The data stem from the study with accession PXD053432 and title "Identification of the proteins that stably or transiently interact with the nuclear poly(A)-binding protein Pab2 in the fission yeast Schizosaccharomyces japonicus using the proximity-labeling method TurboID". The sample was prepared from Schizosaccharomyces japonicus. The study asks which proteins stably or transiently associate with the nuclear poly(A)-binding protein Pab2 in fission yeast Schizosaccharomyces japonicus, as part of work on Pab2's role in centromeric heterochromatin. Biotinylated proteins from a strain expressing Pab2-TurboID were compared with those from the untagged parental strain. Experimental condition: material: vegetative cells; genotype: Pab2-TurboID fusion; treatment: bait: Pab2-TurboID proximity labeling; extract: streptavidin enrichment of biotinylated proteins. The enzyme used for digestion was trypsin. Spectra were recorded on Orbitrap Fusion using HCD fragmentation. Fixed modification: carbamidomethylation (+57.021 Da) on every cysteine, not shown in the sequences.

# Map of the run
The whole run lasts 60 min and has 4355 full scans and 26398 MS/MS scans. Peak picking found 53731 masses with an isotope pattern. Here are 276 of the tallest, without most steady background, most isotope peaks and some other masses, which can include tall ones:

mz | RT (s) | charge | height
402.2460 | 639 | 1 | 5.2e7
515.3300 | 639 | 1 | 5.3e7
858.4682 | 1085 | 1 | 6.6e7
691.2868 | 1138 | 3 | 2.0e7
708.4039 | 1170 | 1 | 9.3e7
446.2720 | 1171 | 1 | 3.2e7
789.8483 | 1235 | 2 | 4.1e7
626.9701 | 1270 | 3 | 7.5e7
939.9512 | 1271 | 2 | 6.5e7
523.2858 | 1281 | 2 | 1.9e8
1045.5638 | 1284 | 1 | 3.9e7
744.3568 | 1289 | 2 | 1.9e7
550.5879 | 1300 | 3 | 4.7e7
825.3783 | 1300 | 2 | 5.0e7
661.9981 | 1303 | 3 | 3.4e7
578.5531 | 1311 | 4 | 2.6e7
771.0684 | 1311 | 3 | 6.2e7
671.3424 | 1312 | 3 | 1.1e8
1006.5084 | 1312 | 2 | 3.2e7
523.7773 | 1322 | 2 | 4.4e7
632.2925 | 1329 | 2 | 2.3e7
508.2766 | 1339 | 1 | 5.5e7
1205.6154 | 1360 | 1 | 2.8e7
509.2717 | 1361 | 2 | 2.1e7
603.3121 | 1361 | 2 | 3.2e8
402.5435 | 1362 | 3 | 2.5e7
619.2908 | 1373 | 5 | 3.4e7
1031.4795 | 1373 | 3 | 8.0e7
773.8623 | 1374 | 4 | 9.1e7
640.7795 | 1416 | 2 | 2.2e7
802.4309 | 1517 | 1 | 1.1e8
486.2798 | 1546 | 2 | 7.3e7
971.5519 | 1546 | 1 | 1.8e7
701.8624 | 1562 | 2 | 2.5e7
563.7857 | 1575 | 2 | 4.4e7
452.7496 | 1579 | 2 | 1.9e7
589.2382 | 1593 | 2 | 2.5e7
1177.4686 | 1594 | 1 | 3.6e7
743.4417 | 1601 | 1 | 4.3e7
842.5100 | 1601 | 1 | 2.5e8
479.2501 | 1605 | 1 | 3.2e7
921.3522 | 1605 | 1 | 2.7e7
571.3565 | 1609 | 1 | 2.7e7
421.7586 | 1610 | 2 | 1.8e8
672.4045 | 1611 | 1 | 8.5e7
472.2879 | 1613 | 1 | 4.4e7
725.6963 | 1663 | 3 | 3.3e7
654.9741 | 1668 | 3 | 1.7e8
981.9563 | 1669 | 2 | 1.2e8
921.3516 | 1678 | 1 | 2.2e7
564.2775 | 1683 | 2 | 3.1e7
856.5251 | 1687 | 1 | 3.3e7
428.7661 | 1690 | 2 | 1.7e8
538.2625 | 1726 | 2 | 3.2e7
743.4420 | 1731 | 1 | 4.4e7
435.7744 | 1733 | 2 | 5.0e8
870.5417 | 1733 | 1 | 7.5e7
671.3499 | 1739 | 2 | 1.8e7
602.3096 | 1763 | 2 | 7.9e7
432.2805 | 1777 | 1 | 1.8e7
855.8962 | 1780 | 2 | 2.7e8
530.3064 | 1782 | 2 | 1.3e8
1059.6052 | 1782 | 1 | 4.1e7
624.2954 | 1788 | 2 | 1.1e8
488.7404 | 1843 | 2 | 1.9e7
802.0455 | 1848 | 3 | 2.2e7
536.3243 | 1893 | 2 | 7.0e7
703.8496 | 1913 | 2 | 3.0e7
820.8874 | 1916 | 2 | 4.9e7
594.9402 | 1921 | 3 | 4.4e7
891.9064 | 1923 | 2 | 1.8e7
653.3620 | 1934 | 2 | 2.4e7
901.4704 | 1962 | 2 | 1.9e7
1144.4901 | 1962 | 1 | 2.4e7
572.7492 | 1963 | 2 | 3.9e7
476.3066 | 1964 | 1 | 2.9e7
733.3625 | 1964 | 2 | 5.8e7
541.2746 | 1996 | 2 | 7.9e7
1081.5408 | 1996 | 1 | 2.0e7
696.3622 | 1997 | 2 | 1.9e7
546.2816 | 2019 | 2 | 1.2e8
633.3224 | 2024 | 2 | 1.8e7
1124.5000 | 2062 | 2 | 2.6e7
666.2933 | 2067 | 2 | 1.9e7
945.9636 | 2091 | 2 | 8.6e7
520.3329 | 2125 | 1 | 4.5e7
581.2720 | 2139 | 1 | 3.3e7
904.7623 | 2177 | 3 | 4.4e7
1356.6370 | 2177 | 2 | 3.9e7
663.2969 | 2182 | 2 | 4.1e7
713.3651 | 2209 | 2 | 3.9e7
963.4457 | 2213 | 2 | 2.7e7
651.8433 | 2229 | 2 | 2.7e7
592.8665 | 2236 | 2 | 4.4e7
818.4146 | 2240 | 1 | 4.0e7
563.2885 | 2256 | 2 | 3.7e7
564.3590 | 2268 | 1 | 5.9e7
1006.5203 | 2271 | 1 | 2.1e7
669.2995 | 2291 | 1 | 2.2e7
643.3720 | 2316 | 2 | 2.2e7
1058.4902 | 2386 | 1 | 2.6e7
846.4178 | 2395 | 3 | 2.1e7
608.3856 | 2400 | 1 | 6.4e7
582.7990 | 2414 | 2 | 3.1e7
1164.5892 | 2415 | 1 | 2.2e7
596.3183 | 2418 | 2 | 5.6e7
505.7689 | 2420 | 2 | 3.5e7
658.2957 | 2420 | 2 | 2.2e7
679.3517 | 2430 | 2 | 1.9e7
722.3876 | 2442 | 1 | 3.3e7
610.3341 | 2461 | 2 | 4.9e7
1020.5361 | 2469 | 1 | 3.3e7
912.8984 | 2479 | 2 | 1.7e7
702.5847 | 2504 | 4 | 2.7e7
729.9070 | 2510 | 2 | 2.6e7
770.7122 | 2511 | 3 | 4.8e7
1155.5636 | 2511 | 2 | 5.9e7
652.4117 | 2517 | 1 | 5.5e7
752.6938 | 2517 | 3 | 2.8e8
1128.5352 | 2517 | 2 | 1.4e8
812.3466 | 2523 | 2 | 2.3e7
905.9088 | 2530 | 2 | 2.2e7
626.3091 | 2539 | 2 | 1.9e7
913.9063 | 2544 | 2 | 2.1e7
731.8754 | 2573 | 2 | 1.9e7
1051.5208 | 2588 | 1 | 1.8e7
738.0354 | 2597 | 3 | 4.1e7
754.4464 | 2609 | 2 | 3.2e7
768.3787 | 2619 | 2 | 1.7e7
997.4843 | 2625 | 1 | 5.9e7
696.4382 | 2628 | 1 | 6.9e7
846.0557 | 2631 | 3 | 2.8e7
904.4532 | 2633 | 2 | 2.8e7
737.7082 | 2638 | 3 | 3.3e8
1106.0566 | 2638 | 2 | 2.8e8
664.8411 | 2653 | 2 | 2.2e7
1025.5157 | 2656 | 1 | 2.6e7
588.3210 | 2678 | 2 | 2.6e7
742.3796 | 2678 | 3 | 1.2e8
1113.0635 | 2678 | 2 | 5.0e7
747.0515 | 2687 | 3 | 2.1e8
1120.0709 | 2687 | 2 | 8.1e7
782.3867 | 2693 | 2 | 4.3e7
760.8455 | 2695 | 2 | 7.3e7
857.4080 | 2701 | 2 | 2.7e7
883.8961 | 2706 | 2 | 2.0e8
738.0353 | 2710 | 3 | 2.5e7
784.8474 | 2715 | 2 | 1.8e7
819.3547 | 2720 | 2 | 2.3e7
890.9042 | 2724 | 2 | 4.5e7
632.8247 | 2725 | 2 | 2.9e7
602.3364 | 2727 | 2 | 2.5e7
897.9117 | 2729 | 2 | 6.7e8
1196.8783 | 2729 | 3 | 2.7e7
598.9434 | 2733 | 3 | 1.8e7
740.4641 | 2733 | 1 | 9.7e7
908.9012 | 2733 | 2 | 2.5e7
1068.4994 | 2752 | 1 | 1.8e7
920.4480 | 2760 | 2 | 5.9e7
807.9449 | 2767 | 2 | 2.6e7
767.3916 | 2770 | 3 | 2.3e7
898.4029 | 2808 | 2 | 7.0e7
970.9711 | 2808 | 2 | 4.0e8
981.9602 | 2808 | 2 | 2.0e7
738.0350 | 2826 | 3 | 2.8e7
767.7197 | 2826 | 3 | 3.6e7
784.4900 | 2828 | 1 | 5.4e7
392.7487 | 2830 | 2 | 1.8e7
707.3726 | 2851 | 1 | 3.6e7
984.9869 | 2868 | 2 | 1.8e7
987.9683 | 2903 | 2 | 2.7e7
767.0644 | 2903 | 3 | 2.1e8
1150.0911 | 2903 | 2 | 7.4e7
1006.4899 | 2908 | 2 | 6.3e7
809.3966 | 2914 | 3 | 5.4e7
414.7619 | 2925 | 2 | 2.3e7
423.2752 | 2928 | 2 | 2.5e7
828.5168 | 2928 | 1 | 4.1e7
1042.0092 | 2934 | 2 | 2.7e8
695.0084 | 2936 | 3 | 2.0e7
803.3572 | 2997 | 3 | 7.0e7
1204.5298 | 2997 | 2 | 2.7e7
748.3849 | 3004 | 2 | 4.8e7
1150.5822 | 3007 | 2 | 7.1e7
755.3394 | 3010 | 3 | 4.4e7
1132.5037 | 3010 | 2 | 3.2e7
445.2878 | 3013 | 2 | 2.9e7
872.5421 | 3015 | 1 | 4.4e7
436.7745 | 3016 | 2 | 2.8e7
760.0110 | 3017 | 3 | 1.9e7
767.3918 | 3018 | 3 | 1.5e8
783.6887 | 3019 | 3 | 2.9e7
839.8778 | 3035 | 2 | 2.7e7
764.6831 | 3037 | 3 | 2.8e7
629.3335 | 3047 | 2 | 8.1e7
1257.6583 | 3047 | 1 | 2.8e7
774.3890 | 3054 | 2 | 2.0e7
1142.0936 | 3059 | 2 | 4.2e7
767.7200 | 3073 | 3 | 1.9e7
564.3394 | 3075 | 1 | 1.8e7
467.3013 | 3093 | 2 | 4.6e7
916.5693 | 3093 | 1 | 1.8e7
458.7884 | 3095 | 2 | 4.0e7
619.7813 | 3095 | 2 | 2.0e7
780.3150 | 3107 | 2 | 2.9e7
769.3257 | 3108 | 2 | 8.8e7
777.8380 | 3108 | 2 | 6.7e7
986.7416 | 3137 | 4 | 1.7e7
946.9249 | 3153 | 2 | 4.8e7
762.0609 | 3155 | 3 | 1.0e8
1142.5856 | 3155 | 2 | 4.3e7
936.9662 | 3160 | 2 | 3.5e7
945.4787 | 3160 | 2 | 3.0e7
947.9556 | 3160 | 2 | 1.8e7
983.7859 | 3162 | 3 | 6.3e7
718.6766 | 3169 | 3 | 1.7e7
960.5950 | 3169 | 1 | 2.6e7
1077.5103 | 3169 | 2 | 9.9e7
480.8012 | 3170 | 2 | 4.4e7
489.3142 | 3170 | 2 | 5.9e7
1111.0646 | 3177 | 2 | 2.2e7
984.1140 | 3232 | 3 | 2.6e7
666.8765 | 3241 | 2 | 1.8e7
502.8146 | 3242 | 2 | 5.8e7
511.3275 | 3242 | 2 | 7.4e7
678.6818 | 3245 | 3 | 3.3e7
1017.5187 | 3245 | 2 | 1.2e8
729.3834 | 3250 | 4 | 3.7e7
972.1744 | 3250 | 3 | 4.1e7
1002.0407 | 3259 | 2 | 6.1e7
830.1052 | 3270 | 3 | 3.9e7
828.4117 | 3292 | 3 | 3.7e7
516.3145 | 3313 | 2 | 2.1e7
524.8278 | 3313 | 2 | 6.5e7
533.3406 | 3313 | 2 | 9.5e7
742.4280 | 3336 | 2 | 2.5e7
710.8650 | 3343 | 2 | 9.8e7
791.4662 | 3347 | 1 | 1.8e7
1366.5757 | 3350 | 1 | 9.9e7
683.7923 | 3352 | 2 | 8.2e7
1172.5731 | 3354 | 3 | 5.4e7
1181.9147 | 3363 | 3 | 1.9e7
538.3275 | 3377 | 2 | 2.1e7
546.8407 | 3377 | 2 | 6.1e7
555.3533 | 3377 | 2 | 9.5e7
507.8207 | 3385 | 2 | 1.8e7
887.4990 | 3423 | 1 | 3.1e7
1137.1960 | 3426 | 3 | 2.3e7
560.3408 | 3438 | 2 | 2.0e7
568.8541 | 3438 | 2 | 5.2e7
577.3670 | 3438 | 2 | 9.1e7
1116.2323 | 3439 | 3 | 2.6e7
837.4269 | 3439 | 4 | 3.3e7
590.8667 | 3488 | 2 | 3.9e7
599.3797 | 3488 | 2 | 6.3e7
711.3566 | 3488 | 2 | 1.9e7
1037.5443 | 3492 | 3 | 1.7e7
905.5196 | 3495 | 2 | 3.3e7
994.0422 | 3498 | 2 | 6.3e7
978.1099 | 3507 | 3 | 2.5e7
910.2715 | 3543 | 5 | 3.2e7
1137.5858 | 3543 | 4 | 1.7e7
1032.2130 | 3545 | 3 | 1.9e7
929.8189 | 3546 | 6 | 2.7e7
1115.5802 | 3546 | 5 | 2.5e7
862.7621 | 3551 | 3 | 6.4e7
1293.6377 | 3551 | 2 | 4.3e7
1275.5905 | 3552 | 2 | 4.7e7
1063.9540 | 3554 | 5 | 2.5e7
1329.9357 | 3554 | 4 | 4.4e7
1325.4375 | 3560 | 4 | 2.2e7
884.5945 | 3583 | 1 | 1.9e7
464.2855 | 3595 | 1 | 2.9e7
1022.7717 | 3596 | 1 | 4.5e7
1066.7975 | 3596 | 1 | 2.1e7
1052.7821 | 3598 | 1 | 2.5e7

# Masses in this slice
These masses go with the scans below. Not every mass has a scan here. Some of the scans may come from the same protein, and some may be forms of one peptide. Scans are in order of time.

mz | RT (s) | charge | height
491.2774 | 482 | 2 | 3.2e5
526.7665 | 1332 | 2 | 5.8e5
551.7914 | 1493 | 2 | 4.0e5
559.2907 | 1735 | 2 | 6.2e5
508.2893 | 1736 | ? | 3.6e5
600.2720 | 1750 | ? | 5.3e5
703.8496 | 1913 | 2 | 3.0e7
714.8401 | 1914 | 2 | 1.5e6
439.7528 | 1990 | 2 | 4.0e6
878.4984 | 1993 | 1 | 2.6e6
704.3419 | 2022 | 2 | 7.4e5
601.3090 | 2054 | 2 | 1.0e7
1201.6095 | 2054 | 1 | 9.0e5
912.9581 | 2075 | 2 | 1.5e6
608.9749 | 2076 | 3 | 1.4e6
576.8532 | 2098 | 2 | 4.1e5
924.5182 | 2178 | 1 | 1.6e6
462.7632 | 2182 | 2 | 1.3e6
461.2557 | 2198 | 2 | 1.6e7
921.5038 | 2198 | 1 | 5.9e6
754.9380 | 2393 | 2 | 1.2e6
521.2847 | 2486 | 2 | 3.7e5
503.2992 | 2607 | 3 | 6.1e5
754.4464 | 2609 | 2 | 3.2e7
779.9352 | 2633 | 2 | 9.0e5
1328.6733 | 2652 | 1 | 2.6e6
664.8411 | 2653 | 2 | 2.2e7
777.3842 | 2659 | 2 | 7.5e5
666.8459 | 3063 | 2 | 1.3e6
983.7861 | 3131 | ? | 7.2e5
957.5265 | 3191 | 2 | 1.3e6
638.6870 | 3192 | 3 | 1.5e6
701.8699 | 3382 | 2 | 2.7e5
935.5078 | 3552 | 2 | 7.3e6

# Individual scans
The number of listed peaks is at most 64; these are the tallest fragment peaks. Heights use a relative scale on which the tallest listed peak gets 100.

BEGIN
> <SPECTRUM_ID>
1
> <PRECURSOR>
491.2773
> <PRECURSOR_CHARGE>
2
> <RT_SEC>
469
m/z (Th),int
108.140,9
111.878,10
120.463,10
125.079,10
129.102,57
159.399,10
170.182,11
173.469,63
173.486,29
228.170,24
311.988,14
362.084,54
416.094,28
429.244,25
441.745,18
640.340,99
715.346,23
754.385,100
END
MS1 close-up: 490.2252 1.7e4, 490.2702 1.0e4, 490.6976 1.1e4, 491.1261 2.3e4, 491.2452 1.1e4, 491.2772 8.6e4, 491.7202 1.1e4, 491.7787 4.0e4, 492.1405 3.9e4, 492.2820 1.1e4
Proposed peptide: VKNPNPANK
Reliability: 99%
Next best: none found
Explained peaks: 129.102 [y1-18]; 228.170 [b2]; 429.244 [y4]; 441.745 [y8^2]; 640.340 [y6]; 754.385 [y7]

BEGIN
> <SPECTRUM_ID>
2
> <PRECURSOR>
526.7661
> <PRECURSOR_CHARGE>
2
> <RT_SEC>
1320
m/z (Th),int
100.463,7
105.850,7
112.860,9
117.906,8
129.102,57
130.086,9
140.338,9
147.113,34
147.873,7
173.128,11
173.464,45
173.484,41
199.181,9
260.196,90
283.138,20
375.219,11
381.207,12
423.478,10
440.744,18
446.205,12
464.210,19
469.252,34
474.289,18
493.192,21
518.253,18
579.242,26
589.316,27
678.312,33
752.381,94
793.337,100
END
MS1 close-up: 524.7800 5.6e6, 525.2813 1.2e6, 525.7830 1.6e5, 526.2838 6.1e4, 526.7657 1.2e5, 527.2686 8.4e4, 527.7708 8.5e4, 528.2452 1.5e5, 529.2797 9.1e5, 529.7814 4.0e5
Proposed peptide: DGKYDVDIK
Reliability: 99%
Next best: none found
Explained peaks: 129.102 [y1-18]; 130.086 [y1-17]; 147.113 [y1]; 260.196 [y2]; 283.138 [b3-18]; 375.219 [y3]; 440.744 [y7^2]; 446.205 [b4-18]; 464.210 [b4]; 469.252 [y8^2]; 474.289 [y4]; 493.192 [internal YDVD]; 518.253 [parent-17^2]; 579.242 [b5]; 589.316 [y5]; 678.312 [b6]; 752.381 [y6]; 793.337 [b7]

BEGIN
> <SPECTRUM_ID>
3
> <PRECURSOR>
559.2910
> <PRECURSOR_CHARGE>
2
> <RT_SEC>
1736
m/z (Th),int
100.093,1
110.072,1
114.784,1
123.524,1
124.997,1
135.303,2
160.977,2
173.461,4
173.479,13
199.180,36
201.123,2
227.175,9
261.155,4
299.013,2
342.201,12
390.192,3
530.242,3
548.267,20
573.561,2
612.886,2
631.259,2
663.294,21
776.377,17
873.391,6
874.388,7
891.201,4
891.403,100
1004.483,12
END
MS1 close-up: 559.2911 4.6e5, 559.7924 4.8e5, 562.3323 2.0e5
Proposed peptide: LIDLDGTENK
Reliability: 99%
Next best: none found
Explained peaks: 199.180 [a2]; 227.175 [b2]; 261.155 [y2]; 342.201 [b3]; 548.267 [y5]; 663.294 [y6]; 776.377 [y7]; 873.391 [y8-18]; 874.388 [y8-18+i]; 891.403 [y8]; 1004.483 [y9]

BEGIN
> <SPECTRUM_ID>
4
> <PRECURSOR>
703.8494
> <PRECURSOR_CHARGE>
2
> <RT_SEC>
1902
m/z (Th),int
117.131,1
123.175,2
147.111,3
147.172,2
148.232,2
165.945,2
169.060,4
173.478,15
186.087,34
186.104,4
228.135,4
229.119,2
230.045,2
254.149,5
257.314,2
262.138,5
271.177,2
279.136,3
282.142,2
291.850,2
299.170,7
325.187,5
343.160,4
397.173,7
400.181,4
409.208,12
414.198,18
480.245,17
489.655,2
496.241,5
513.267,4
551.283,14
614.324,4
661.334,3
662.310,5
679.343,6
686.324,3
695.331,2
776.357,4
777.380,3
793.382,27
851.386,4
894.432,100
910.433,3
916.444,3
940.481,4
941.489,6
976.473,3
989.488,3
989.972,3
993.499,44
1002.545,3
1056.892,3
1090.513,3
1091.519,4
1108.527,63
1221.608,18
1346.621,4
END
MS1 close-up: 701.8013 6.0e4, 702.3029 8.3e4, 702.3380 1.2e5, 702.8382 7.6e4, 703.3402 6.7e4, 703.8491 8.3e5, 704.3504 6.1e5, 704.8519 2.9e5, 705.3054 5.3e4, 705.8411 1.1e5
Proposed peptide: ANLDVTNQAAFDK
Reliability: 99%
Next best: none found
Explained peaks: 147.111 [y1]; 169.060 [b2-17]; 186.087 [b2]; 228.135 [internal NL]; 229.119 [internal LD]; 262.138 [y2]; 271.177 [a3]; 282.142 [b3-17]; 299.170 [b3]; 343.160 [internal NLD]; 397.173 [b4-17]; 409.208 [y3]; 414.198 [b4]; 480.245 [y4]; 496.241 [b5-17]; 513.267 [b5]; 551.283 [y5]; 661.334 [y6-18]; 662.310 [y6-17]; 679.343 [y6]; 695.331 [parent-17^2]; 776.357 [y7-17]; 793.382 [y7]; 894.432 [y8]; 910.433 [b9-17]; 976.473 [y9-17]; 993.499 [y9]; 1090.513 [y10-18]; 1091.519 [y10-18+i]; 1108.527 [y10]; 1221.608 [y11]

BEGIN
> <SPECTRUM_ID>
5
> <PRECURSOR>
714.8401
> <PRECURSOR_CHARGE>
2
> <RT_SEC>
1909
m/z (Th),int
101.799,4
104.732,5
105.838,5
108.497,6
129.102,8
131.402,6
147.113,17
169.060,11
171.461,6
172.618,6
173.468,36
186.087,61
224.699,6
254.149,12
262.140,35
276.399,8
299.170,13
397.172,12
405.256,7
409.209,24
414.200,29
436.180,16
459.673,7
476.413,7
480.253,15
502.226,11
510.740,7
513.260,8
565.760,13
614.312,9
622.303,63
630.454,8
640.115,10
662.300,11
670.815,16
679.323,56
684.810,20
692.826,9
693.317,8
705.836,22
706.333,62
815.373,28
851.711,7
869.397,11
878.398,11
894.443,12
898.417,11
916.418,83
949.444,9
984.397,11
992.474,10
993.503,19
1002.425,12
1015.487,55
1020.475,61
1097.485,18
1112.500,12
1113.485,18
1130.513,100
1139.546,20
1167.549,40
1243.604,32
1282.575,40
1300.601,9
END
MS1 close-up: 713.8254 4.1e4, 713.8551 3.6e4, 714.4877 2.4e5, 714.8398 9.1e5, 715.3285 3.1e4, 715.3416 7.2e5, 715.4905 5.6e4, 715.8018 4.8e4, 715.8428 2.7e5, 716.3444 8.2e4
Proposed peptide: unassigned

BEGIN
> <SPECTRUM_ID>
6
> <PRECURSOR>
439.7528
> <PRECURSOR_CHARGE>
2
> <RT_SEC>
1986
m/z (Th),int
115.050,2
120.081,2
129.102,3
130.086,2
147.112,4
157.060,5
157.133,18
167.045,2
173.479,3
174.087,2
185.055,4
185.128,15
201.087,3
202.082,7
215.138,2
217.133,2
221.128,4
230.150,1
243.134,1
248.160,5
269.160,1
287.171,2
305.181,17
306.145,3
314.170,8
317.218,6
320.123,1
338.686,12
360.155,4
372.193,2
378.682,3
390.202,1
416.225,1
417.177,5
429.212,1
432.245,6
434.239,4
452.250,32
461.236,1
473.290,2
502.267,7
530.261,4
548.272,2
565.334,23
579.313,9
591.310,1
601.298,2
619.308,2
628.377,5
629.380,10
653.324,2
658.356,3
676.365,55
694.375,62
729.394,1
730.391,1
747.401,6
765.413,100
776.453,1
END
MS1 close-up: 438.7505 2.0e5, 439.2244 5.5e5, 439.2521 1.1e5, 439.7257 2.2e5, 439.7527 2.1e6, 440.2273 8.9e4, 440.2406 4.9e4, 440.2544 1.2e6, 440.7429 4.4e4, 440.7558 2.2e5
Proposed peptide: IAEIFGTK
Reliability: 99%
Next best: none found
Explained peaks: 120.081 [Imm-F]; 129.102 [y1-18]; 130.086 [y1-17]; 147.112 [y1]; 157.133 [a2]; 185.128 [b2]; 201.087 [internal AE]; 215.138 [internal EI-28]; 230.150 [y2-18]; 243.134 [internal EI]; 248.160 [y2]; 287.171 [y3-18]; 305.181 [y3]; 306.145 [internal FGT]; 314.170 [b3]; 338.686 [y6-18^2]; 372.193 [internal EIF-18]; 390.202 [internal EIF]; 434.239 [y4-18]; 452.250 [y4]; 461.236 [internal AEIF]; 565.334 [y5]; 676.365 [y6-18]; 694.375 [y6]; 747.401 [y7-18]; 765.413 [y7]

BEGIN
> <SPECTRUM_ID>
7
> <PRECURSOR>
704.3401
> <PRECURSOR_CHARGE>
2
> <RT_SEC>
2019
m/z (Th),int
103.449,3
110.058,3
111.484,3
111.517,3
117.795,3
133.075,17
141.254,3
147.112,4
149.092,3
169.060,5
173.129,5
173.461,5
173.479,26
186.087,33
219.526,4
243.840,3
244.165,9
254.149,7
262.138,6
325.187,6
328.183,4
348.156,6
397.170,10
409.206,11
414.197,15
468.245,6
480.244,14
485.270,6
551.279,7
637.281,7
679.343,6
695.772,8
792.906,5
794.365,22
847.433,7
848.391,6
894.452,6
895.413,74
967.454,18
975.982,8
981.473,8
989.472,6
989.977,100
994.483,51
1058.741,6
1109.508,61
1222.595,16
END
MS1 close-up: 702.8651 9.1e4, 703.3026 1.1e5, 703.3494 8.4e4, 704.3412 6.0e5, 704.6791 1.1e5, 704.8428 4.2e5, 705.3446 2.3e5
Compared with scan 4, this peptide measures about 0.98 Da heavier. The peaks in common include that scan's b2, b4, y1, y2, y3, y4, y5 and y6. Shifted by that mass: scan 4's y7 to 794.365, y8 to 895.413, y9 to 994.483, y10 to 1109.508, y11 to 1222.595.
Proposed peptide: ANLDVTN[Deamidated]QAAFDK
Reliability: 95%
Next best: none found
Explained peaks: 147.112 [y1]; 169.060 [b2-17]; 186.087 [b2]; 262.138 [y2]; 328.183 [internal LDV]; 397.170 [b4-17]; 409.206 [y3]; 414.197 [b4]; 480.244 [y4]; 551.279 [y5]; 679.343 [y6]; 794.365 [y7]; 895.413 [y8]; 994.483 [y9]; 1109.508 [y10]; 1222.595 [y11]

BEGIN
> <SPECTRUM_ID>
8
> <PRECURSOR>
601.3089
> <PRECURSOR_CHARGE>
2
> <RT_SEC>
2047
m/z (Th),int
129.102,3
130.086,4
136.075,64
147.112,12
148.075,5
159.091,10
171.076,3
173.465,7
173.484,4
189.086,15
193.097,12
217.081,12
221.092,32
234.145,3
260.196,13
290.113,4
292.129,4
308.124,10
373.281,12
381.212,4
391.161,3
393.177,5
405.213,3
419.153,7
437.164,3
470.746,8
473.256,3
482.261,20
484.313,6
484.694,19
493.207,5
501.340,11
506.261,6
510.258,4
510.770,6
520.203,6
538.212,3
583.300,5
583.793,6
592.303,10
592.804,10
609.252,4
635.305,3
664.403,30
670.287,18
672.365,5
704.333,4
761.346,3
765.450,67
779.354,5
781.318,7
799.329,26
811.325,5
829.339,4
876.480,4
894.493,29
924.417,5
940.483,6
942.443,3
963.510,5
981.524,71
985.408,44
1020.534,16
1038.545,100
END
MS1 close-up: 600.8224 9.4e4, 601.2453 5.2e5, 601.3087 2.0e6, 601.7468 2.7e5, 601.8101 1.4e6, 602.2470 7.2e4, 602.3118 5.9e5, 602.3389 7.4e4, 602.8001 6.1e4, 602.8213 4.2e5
Proposed peptide: YGSETYQILK
Reliability: 99%
Next best: none found
Explained peaks: 129.102 [y1-18]; 130.086 [y1-17]; 136.075 [Imm-Y]; 147.112 [y1]; 193.097 [a2]; 221.092 [b2]; 260.196 [y2]; 290.113 [b3-18]; 292.129 [internal YQ]; 308.124 [b3]; 373.281 [y3]; 393.177 [internal TYQ]; 405.213 [internal YQI]; 419.153 [b4-18]; 437.164 [b4]; 482.261 [y8-18^2]; 484.313 [y4-17]; 501.340 [y4]; 506.261 [internal TYQI]; 510.770 [y9-18^2]; 520.203 [b5-18]; 538.212 [b5]; 592.303 [parent-18^2]; 592.804 [parent-18^2+i]; 664.403 [y5]; 765.450 [y6]; 811.325 [b7-18]; 829.339 [b7]; 876.480 [y7-18]; 894.493 [y7]; 924.417 [b8-18]; 963.510 [y8-18]; 981.524 [y8]; 1020.534 [y9-18]; 1038.545 [y9]
Likely co-fragmented peptide: SEWECEFSK (2+), giving 217.081 [b2]; 234.145 [y2]; 381.212 [y3]; 510.258 [y4]; 670.287 [y5]; 799.329 [y6]; 985.408 [y7]

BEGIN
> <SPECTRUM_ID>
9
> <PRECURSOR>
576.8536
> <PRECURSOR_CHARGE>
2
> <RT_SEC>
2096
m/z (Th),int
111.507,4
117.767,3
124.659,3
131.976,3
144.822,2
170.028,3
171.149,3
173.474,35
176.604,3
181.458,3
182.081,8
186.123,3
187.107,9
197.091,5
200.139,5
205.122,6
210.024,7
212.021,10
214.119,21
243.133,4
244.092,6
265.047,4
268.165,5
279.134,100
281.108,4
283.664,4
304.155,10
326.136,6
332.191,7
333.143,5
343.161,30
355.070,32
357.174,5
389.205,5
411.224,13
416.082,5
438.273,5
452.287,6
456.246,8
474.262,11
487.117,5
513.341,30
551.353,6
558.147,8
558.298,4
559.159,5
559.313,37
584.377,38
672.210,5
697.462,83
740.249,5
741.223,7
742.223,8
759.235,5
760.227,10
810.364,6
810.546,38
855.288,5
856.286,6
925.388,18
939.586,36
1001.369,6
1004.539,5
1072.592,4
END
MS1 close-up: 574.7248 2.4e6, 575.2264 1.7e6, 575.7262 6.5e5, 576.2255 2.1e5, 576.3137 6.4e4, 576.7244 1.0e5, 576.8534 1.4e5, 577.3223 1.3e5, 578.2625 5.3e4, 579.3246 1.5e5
Proposed peptide: VNEIIAPAVVK
Reliability: 99%
Next best: none found
Explained peaks: 186.123 [a2]; 197.091 [b2-17]; 214.119 [b2]; 268.165 [internal PAV]; 326.136 [b3-17]; 343.161 [b3]; 456.246 [b4]; 513.341 [y5]; 584.377 [y6]; 697.462 [y7]; 810.546 [y8]; 939.586 [y9]

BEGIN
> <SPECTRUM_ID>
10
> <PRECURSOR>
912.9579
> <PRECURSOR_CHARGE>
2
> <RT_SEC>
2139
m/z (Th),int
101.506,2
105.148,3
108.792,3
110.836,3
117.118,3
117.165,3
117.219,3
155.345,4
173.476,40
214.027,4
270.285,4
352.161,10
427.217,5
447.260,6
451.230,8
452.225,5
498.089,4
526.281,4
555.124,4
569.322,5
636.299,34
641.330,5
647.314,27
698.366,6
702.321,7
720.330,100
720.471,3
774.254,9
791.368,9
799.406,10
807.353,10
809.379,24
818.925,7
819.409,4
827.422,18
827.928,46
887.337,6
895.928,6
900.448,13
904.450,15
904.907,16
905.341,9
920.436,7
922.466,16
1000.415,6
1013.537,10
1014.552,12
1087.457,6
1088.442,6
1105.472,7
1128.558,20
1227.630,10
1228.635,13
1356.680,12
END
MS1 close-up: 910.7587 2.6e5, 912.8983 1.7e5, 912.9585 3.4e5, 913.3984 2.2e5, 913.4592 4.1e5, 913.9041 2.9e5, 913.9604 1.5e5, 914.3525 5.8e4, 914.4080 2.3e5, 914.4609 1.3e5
Proposed peptide: GNPTVEVDLTTETGVHR
Reliability: 99%
Next best: none found
Explained peaks: 352.161 [b4-18]; 427.217 [internal PTVE]; 451.230 [b5-18]; 569.322 [y5]; 698.366 [y6]; 799.406 [y7]; 818.925 [y15-17^2]; 827.422 [y15^2]; 900.448 [y8]; 904.450 [parent-17^2]; 1013.537 [y9]; 1128.558 [y10]; 1227.630 [y11]; 1228.635 [y11+i]; 1356.680 [y12]

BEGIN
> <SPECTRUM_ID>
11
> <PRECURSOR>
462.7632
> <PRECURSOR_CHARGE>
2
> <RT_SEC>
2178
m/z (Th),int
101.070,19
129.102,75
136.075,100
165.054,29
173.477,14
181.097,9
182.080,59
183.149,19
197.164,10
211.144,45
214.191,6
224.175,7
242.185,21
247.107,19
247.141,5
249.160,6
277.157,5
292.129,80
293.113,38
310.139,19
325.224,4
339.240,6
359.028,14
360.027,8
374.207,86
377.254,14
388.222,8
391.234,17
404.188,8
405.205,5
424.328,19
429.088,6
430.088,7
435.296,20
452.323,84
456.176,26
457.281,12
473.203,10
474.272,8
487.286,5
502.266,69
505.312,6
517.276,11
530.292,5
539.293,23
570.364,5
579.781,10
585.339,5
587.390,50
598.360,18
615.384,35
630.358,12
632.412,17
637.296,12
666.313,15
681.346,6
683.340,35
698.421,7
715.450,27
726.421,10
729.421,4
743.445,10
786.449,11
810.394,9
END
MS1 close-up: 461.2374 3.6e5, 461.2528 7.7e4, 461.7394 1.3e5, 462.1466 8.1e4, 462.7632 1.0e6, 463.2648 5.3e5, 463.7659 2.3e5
Proposed peptide: KIPLYQY
Reliability: 98%
Next best: none found
Explained peaks: 101.070 [Imm-Q]; 136.075 [Imm-Y]; 182.080 [y1]; 214.191 [a2]; 224.175 [b2-18]; 242.185 [b2]; 292.129 [y2-18]; 293.113 [y2-17]; 310.139 [y2]; 339.240 [b3]; 374.207 [internal PLY]; 424.328 [a4]; 435.296 [b4-17]; 452.323 [b4]; 456.176 [y3-17]; 473.203 [y3]; 502.266 [internal PLYQ]; 587.390 [a5]; 598.360 [b5-17]; 615.384 [b5]; 666.313 [y5-17]; 683.340 [y5]; 715.450 [a6]; 726.421 [b6-17]; 743.445 [b6]

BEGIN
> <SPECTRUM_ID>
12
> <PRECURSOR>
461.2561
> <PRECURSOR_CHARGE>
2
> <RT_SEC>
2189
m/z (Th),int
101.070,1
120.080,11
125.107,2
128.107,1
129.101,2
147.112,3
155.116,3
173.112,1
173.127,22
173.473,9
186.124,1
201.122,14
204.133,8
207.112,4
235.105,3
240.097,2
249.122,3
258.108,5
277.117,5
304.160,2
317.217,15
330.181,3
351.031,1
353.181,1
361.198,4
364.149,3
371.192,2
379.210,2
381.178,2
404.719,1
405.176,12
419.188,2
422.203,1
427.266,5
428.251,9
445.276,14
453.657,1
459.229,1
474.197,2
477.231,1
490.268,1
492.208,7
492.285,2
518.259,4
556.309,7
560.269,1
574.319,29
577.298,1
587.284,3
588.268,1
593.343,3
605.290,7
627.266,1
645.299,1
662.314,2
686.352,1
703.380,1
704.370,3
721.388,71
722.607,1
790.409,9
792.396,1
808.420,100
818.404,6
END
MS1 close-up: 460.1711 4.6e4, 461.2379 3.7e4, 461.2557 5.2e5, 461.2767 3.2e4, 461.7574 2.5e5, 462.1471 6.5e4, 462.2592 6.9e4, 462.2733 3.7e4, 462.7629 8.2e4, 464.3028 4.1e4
Proposed peptide: LSFEQLGK
Reliability: 99%
Next best: none found
Explained peaks: 101.070 [Imm-Q]; 120.080 [Imm-F]; 129.101 [y1-18]; 147.112 [y1]; 173.127 [a2]; 186.124 [y2-18]; 201.122 [b2]; 204.133 [y2]; 207.112 [internal SF-28]; 235.105 [internal SF]; 240.097 [internal EQ-18]; 249.122 [internal FE-28]; 258.108 [internal EQ]; 277.117 [internal FE]; 317.217 [y3]; 330.181 [b3-18]; 353.181 [internal EQL-18]; 361.198 [y6^2]; 364.149 [internal SFE]; 371.192 [internal EQL]; 404.719 [y7^2]; 405.176 [internal FEQ]; 427.266 [y4-18]; 428.251 [y4-17]; 445.276 [y4]; 459.229 [b4-18]; 477.231 [b4]; 492.208 [internal SFEQ]; 518.259 [internal FEQL]; 556.309 [y5-18]; 574.319 [y5]; 577.298 [a5]; 587.284 [b5-18]; 588.268 [b5-17]; 605.290 [b5]; 703.380 [y6-18]; 704.370 [y6-17]; 721.388 [y6]; 790.409 [y7-18]; 808.420 [y7]

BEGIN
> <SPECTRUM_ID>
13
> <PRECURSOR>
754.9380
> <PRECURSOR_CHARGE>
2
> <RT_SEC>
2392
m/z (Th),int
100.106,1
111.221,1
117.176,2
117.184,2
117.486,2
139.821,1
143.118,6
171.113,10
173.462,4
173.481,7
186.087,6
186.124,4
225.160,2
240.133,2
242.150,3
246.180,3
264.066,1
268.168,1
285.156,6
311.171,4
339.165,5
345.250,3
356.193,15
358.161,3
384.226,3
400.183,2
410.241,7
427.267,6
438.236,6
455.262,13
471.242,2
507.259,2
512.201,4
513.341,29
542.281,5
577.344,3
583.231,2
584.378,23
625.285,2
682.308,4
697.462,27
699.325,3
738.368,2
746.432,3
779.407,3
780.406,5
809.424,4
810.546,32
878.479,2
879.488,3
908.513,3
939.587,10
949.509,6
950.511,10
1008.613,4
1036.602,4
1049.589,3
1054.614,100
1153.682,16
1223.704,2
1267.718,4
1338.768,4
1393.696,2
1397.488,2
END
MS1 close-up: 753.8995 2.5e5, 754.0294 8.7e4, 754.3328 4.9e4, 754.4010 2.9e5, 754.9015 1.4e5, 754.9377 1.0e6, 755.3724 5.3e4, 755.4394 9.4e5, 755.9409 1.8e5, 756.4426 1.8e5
Against scan 9, this peptide measures about 356.17 Da heavier. The peaks in common include that scan's y5, y6, y7, y8 and y9. Shifted by that mass: that scan's b3 to 699.325 (b7 here).
Proposed peptide: AVANVN[Deamidated]EIIAPAVVK
Reliability: 99%
Next best: none found
Explained peaks: 143.118 [a2]; 171.113 [b2]; 186.087 [internal AN]; 240.133 [internal APA]; 242.150 [b3]; 246.180 [y2]; 285.156 [internal VAN]; 339.165 [b4-17]; 345.250 [y3]; 356.193 [b4]; 358.161 [internal N[Deamidated]EI]; 384.226 [internal VANV]; 400.183 [internal ANVN[Deamidated]]; 427.267 [a5]; 438.236 [b5-17]; 455.262 [b5]; 471.242 [internal N[Deamidated]EII]; 513.341 [y5]; 577.344 [y11^2]; 584.378 [y6]; 682.308 [b7-17]; 697.462 [y7]; 699.325 [b7]; 746.432 [parent-17^2]; 810.546 [y8]; 939.587 [y9]; 1036.602 [y10-18]; 1054.614 [y10]; 1153.682 [y11]; 1267.718 [y12]; 1338.768 [y13]

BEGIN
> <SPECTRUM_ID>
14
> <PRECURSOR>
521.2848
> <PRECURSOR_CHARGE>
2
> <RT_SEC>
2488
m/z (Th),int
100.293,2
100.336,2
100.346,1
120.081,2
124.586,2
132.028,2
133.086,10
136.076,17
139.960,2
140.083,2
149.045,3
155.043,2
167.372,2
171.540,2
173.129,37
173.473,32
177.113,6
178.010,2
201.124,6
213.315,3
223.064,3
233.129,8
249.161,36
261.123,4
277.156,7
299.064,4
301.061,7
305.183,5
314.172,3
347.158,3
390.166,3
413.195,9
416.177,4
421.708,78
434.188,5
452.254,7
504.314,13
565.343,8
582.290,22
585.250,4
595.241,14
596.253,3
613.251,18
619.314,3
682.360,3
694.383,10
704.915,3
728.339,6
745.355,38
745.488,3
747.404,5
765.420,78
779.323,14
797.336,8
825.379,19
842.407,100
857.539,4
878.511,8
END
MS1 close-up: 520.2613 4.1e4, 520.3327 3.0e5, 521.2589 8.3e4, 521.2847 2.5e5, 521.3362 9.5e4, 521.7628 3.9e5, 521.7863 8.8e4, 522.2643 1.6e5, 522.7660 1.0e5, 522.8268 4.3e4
Relative to scan 6, the neutral mass is about 163.06 Da heavier. Shared peaks include scan 6's y3, y4, y5, y6 and y7.
Proposed peptide: YIAEIFGTK
Reliability: 99%
Next best: none found
Explained peaks: 120.081 [Imm-F]; 136.076 [Imm-Y]; 249.161 [a2]; 277.156 [b2]; 305.183 [y3]; 314.172 [internal IAE]; 452.254 [y4]; 565.343 [y5]; 694.383 [y6]; 747.404 [y7-18]; 765.420 [y7]; 878.511 [y8]

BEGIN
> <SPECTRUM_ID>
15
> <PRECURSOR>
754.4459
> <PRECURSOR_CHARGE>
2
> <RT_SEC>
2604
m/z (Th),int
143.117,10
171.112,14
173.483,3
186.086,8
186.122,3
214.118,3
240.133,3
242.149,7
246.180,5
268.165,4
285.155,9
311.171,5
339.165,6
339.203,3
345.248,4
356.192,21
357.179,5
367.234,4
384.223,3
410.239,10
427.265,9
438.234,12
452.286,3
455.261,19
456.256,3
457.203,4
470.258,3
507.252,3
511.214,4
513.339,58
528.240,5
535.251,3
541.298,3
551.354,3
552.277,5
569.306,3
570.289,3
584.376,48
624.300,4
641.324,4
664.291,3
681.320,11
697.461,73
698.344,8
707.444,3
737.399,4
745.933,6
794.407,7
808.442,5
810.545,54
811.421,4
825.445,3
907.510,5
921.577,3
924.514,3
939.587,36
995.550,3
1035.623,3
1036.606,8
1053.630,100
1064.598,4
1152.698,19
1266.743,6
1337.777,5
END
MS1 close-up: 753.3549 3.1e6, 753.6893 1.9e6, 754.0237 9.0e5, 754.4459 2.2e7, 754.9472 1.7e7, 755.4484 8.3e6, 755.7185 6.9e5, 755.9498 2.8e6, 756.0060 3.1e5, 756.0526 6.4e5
Relative to scan 13, the neutral mass is about 0.98 Da lighter. The peaks in common include scan 13's b5, y2, y3, y5, y6, y7, y8 and y9. Shifted by that mass: scan 13's b7 to 698.344, y10 to 1053.630, y11 to 1152.698, y12 to 1266.743, y13 to 1337.777.
Proposed peptide: AVANVNEIIAPAVVK
Reliability: 99%
Next best: none found
Explained peaks: 143.117 [a2]; 171.112 [b2]; 186.086 [internal AN]; 186.122 [internal NV-28]; 214.118 [internal NV]; 240.133 [internal APA]; 242.149 [b3]; 246.180 [y2]; 268.165 [internal PAV]; 285.155 [internal VAN]; 339.165 [b4-17]; 339.203 [internal APAV]; 345.248 [y3]; 356.192 [b4]; 357.179 [internal NEI]; 367.234 [internal PAVV]; 384.223 [internal VANV]; 427.265 [a5]; 438.234 [b5-17]; 455.261 [b5]; 457.203 [internal NVNE]; 470.258 [internal NEII]; 513.339 [y5]; 552.277 [b6-17]; 569.306 [b6]; 584.376 [y6]; 681.320 [b7-17]; 697.461 [y7]; 698.344 [b7]; 745.933 [parent-17^2]; 794.407 [b8-17]; 810.545 [y8]; 921.577 [y9-18]; 924.514 [b9]; 939.587 [y9]; 995.550 [b10]; 1035.623 [y10-18]; 1036.606 [y10-17]; 1053.630 [y10]; 1152.698 [y11]; 1266.743 [y12]; 1337.777 [y13]

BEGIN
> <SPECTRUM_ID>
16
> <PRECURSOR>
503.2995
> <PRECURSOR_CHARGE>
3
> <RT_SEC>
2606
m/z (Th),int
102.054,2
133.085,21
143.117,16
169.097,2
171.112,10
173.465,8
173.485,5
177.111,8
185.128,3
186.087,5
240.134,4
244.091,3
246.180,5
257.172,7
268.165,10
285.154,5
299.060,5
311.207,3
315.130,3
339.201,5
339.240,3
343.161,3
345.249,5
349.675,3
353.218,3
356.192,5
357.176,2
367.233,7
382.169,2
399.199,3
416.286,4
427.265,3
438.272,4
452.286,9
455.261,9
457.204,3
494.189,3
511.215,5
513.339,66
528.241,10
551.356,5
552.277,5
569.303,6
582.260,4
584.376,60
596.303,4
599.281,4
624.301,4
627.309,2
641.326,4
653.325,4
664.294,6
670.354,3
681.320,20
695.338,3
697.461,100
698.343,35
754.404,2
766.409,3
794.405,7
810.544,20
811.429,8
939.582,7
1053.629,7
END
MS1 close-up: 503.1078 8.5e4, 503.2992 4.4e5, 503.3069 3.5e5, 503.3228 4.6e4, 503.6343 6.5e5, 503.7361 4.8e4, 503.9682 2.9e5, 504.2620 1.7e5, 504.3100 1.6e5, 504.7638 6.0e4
Same neutral mass as scan 15, in a different charge state and at about the same time. Recurring here: that scan's y2, y3, y5, y6, y7, y8, y9 and y10.
Proposed peptide: AVANVNEIIAPAVVK
Reliability: 99%
Next best: none found
Explained peaks: 102.054 [Imm-E]; 143.117 [a2]; 169.097 [internal AP]; 171.112 [b2]; 185.128 [internal IA]; 186.087 [internal AN]; 240.134 [internal APA]; 244.091 [internal NE]; 246.180 [y2]; 257.172 [y5^2]; 268.165 [internal PAV]; 285.154 [internal VAN]; 339.201 [internal APAV]; 343.161 [internal VNE]; 345.249 [y3]; 353.218 [internal IAPA]; 356.192 [b4]; 357.176 [internal NEI]; 367.233 [internal PAVV]; 399.199 [internal ANVN]; 416.286 [y4]; 427.265 [a5]; 455.261 [b5]; 457.204 [internal NVNE]; 513.339 [y5]; 552.277 [b6-17]; 569.303 [b6]; 584.376 [y6]; 670.354 [a7]; 681.320 [b7-17]; 697.461 [y7]; 698.343 [b7]; 794.405 [b8-17]; 810.544 [y8]; 811.429 [b8]; 939.582 [y9]; 1053.629 [y10]

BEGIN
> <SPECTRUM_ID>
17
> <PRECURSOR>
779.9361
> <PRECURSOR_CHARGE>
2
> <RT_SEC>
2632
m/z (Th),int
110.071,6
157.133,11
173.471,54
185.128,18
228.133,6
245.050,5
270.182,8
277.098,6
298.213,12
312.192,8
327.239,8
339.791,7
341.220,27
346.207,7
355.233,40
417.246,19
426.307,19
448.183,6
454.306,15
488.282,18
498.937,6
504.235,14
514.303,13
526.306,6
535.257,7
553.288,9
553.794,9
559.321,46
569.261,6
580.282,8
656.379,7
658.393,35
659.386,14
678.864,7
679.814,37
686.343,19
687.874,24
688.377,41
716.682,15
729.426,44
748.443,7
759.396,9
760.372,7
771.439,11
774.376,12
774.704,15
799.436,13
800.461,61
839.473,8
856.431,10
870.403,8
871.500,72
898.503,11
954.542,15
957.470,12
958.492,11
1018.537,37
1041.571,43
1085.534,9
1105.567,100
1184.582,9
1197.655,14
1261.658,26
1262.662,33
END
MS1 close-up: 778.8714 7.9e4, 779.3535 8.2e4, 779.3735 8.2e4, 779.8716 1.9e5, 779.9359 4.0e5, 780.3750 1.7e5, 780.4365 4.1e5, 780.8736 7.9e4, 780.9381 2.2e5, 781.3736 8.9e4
Proposed peptide: AILGVSM[Oxidation]AAAVAAAAQK
Reliability: 99%
Next best: none found
Explained peaks: 157.133 [a2]; 185.128 [b2]; 270.182 [internal LGV]; 298.213 [b3]; 327.239 [a4]; 346.207 [y3]; 355.233 [b4]; 417.246 [y4]; 426.307 [a5]; 454.306 [b5]; 488.282 [y5]; 553.288 [y12^2]; 553.794 [y12^2+i]; 559.321 [y6]; 658.393 [y7]; 678.864 [y15-18^2]; 687.874 [y15^2]; 688.377 [b7]; 729.426 [y8]; 800.461 [y9]; 871.500 [y10]; 954.542 [y11-64]; 1018.537 [y11]; 1041.571 [y12-64]; 1105.567 [y12]; 1197.655 [y14-64]; 1261.658 [y14]; 1262.662 [y14+i]

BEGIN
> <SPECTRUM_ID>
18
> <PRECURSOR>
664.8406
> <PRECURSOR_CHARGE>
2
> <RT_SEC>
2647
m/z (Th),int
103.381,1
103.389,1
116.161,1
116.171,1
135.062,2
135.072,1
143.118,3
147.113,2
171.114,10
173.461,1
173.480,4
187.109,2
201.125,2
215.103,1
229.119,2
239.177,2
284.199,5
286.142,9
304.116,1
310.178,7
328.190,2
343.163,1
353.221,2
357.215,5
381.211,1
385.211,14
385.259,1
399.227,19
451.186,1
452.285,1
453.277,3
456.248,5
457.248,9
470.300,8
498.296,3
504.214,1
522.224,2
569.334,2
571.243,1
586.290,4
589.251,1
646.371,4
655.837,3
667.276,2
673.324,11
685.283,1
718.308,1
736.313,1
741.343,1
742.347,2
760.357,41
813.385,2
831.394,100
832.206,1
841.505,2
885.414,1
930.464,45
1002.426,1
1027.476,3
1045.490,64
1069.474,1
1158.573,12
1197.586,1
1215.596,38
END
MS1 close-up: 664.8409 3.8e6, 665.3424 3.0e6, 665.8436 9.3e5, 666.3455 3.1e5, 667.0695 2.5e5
Proposed peptide: IGLDVASSEFYK
Reliability: 99%
Next best: none found
Explained peaks: 143.118 [a2]; 147.113 [y1]; 171.114 [b2]; 187.109 [internal DV-28]; 201.125 [internal LD-28]; 215.103 [internal DV]; 229.119 [internal LD]; 284.199 [b3]; 286.142 [internal GLD]; 304.116 [internal SSE]; 310.178 [y2]; 328.190 [internal LDV]; 385.211 [internal GLDV]; 399.227 [b4]; 451.186 [internal SSEF]; 457.248 [y3]; 470.300 [a5]; 498.296 [b5]; 569.334 [b6]; 586.290 [y4]; 655.837 [parent-18^2]; 673.324 [y5]; 742.347 [y6-18]; 760.357 [y6]; 813.385 [y7-18]; 831.394 [y7]; 930.464 [y8]; 1027.476 [y9-18]; 1045.490 [y9]; 1158.573 [y10]; 1197.586 [y11-18]; 1215.596 [y11]

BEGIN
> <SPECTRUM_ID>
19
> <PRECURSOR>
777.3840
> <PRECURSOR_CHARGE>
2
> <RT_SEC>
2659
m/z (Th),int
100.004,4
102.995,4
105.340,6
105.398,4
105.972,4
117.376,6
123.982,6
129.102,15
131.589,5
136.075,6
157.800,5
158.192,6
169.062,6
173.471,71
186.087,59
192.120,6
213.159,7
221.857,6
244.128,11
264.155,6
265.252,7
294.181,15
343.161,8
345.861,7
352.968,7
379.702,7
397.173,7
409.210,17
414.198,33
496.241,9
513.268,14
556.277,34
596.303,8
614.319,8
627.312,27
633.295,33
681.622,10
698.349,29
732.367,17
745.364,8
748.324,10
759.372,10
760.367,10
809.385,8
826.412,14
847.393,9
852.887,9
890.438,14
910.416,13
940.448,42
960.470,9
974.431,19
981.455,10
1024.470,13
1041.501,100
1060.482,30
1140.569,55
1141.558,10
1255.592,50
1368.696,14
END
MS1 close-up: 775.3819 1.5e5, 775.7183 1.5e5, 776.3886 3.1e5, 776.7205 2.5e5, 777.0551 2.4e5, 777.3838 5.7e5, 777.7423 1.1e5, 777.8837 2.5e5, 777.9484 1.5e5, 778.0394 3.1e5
Relative to scan 4, the neutral mass is about 147.07 Da heavier. Shared peaks include that scan's b2, b4 and b5. Shifted by that mass: that scan's y1 to 294.181 (y2 here), y2 to 409.210 (y3 here), y3 to 556.277 (y4 here), y4 to 627.312 (y5 here), y5 to 698.349 (y6 here).
Proposed peptide: ANLDVTNQAAFDKF
Reliability: 99%
Next best: none found
Explained peaks: 169.062 [b2-17]; 186.087 [b2]; 244.128 [internal DK]; 294.181 [y2]; 343.161 [internal NLD]; 397.173 [b4-17]; 409.210 [y3]; 414.198 [b4]; 496.241 [b5-17]; 513.268 [b5]; 556.277 [y4]; 596.303 [b6-18]; 614.319 [b6]; 627.312 [y5]; 698.349 [y6]; 809.385 [y7-17]; 826.412 [y7]; 910.416 [b9-17]; 940.448 [y8]; 981.455 [b10-17]; 1024.470 [y9-17]; 1041.501 [y9]; 1140.569 [y10]; 1255.592 [y11]; 1368.696 [y12]

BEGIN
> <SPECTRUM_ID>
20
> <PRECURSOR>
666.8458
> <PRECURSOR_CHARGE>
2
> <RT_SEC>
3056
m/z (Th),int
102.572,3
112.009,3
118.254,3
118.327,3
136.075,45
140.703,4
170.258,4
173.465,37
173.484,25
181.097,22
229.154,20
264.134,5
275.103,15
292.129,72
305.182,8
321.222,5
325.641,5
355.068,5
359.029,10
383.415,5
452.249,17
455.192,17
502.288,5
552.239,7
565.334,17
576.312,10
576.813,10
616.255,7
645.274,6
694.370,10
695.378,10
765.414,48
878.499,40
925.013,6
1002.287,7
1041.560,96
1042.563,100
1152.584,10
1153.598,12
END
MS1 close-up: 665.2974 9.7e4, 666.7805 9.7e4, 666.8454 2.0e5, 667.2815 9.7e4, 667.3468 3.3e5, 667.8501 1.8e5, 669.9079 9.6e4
Against scan 14, the neutral mass is about 291.12 Da heavier. The peaks in common include scan 14's y3, y4, y5, y6, y7 and y8.
Proposed peptide: YQYIAEIFGTK
Reliability: 99%
Next best: none found
Explained peaks: 136.075 [Imm-Y]; 264.134 [a2]; 275.103 [b2-17]; 292.129 [b2]; 305.182 [y3]; 452.249 [y4]; 455.192 [b3]; 565.334 [y5]; 576.312 [y10-18^2]; 576.813 [y10-18^2+i]; 694.370 [y6]; 765.414 [y7]; 878.499 [y8]; 1041.560 [y9]; 1042.563 [y9+i]; 1152.584 [y10-17]

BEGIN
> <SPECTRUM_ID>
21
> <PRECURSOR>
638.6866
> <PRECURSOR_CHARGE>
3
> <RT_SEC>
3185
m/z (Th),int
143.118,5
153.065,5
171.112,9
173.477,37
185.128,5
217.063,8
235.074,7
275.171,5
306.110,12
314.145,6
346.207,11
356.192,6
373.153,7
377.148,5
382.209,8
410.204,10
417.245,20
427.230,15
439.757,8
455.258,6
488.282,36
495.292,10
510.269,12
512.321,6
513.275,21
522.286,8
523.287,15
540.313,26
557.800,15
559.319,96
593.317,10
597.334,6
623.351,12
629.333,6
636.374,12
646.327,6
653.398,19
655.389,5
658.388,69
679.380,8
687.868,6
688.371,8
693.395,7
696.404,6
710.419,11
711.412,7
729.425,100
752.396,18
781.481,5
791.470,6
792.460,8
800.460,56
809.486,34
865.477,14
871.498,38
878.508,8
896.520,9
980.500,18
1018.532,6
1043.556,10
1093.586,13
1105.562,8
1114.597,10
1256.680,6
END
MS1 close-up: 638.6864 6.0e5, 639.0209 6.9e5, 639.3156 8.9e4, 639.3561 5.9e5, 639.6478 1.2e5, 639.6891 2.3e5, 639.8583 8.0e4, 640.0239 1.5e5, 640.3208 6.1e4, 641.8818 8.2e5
Compared with scan 17, the neutral mass is about 355.18 Da heavier. The peaks in common include scan 17's y6, y7, y8, y9, y10, y11, y12 and y15^2. Moved by the same mass: scan 17's b2 to 540.313 (b6 here), b3 to 653.398 (b7 here), b4 to 710.419 (b8 here), b5 to 809.486 (b9 here), b7 to 1043.556 (b11 here).
Proposed peptide: LGANAILGVSM[Oxidation]AAAVAAAAQK
Reliability: 99%
Next best: none found
Explained peaks: 143.118 [a2]; 171.112 [b2]; 217.063 [internal SM[Oxidation]-18]; 235.074 [internal SM[Oxidation]]; 275.171 [y2]; 306.110 [internal SM[Oxidation]A]; 314.145 [internal GANA]; 346.207 [y3]; 356.192 [b4]; 377.148 [internal SM[Oxidation]AA]; 410.204 [b5-17]; 417.245 [y4]; 427.230 [b5]; 488.282 [y5]; 512.321 [a6]; 523.287 [b6-17]; 540.313 [b6]; 559.319 [y6]; 636.374 [b7-17]; 653.398 [b7]; 658.388 [y7]; 687.868 [y15^2]; 688.371 [y15^2+i]; 693.395 [b8-17]; 710.419 [b8]; 729.425 [y8]; 791.470 [b9-18]; 792.460 [b9-17]; 800.460 [y9]; 809.486 [b9]; 871.498 [y10]; 878.508 [b10-18]; 896.520 [b10]; 1018.532 [y11]; 1043.556 [b11]; 1105.562 [y12]; 1114.597 [b12]
Likely co-fragmented peptide: LALDLEIATYR (2+), giving 185.128 [b2]; 510.269 [y4]; 623.351 [y5]; 752.396 [y6]; 865.477 [y7]; 980.500 [y8]; 1093.586 [y9]

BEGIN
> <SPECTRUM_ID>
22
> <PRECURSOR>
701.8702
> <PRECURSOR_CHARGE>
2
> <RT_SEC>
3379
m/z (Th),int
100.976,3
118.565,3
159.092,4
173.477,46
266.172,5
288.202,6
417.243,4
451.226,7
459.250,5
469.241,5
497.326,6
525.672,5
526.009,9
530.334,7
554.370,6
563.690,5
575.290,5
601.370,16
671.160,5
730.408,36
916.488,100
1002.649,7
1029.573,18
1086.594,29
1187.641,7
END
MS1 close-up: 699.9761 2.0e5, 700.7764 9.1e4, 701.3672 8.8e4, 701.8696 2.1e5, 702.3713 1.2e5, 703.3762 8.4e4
Proposed peptide: GASTGIWEALELR
Reliability: 99%
Next best: none found
Explained peaks: 159.092 [Imm-W]; 288.202 [y2]; 417.243 [y3]; 469.241 [b6-18]; 530.334 [y4]; 601.370 [y5]; 730.408 [y6]; 916.488 [y7]; 1029.573 [y8]; 1086.594 [y9]; 1187.641 [y10]

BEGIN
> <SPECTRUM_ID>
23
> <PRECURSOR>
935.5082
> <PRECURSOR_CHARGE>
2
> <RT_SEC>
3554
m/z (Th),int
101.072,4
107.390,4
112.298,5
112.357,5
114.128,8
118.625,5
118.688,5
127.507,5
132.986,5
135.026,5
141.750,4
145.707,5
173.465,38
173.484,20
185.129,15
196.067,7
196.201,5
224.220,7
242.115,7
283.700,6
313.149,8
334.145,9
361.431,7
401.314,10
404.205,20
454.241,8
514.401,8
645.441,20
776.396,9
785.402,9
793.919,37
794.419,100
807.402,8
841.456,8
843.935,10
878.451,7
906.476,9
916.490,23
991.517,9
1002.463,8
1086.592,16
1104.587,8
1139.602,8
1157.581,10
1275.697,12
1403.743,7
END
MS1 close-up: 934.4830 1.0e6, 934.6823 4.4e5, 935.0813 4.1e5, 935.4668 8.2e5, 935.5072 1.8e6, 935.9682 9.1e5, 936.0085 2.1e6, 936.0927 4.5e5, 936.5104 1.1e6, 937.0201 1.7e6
Proposed peptide: AIVPSGASTGIWEALELR
Reliability: 75%
Next best: none of these (25%)
Explained peaks: 185.129 [b2]; 785.402 [y15-17^2]; 793.919 [y15^2]; 841.456 [b10]; 916.490 [y7]; 1086.592 [y9]

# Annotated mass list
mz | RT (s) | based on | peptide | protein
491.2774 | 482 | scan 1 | VKNPNPANK | phosphopyruvate hydratase (B6K2A1)
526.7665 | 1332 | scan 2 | DGKYDVDIK | phosphopyruvate hydratase (B6K2A1)
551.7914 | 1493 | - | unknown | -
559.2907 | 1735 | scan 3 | LIDLDGTENK | phosphopyruvate hydratase (B6K2A1)
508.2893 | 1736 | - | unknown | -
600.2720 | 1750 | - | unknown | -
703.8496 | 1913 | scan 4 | ANLDVTNQAAFDK | phosphopyruvate hydratase (B6K2A1)
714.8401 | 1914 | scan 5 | unknown | -
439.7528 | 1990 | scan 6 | IAEIFGTK | phosphopyruvate hydratase (B6K2A1)
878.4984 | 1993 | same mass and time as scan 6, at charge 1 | IAEIFGTK | phosphopyruvate hydratase (B6K2A1)
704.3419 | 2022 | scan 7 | ANLDVTN[Deamidated]QAAFDK | phosphopyruvate hydratase (B6K2A1)
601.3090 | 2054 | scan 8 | YGSETYQILK | phosphopyruvate hydratase (B6K2A1)
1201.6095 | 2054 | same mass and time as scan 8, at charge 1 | YGSETYQILK | phosphopyruvate hydratase (B6K2A1)
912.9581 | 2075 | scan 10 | GNPTVEVDLTTETGVHR | phosphopyruvate hydratase (B6K2A1)
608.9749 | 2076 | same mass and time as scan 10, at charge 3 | GNPTVEVDLTTETGVHR | phosphopyruvate hydratase (B6K2A1)
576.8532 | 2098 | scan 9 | VNEIIAPAVVK | phosphopyruvate hydratase (B6K2A1)
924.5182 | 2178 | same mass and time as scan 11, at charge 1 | KIPLYQY | phosphopyruvate hydratase (B6K2A1)
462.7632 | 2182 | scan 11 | KIPLYQY | phosphopyruvate hydratase (B6K2A1)
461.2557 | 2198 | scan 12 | LSFEQLGK | phosphopyruvate hydratase (B6K2A1)
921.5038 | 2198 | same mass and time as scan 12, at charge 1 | LSFEQLGK | phosphopyruvate hydratase (B6K2A1)
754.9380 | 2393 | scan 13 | AVANVN[Deamidated]EIIAPAVVK | phosphopyruvate hydratase (B6K2A1)
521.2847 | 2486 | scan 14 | YIAEIFGTK | phosphopyruvate hydratase (B6K2A1)
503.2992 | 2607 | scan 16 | AVANVNEIIAPAVVK | phosphopyruvate hydratase (B6K2A1)
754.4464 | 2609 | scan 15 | AVANVNEIIAPAVVK | phosphopyruvate hydratase (B6K2A1)
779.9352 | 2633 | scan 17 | AILGVSM[Oxidation]AAAVAAAAQK | phosphopyruvate hydratase (B6K2A1)
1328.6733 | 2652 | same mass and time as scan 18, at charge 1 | IGLDVASSEFYK | phosphopyruvate hydratase (B6K2A1)
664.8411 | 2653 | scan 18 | IGLDVASSEFYK | phosphopyruvate hydratase (B6K2A1)
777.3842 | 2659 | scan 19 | ANLDVTNQAAFDKF | phosphopyruvate hydratase (B6K2A1)
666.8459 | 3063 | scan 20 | YQYIAEIFGTK | phosphopyruvate hydratase (B6K2A1)
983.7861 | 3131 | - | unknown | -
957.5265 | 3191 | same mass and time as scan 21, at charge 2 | LGANAILGVSM[Oxidation]AAAVAAAAQK | phosphopyruvate hydratase (B6K2A1)
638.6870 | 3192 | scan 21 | LGANAILGVSM[Oxidation]AAAVAAAAQK | phosphopyruvate hydratase (B6K2A1)
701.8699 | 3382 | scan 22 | GASTGIWEALELR | phosphopyruvate hydratase (B6K2A1)
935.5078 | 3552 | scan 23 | AIVPSGASTGIWEALELR (uncertain) | phosphopyruvate hydratase (B6K2A1), if the peptide is right

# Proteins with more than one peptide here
- Scans 1, 2, 3, 4, 6, 7, 8, 9, 10, 11, 12, 13, 14, 15, 16, 17, 18, 19, 20, 21 and 22: 18 peptides of phosphopyruvate hydratase (SJAG_02369, B6K2A1). These scans cover residues 16-32, 38-50, 65-103, 106-141, 185-194 and 243-280 of its 609 residues. Scan 23 may belong here too.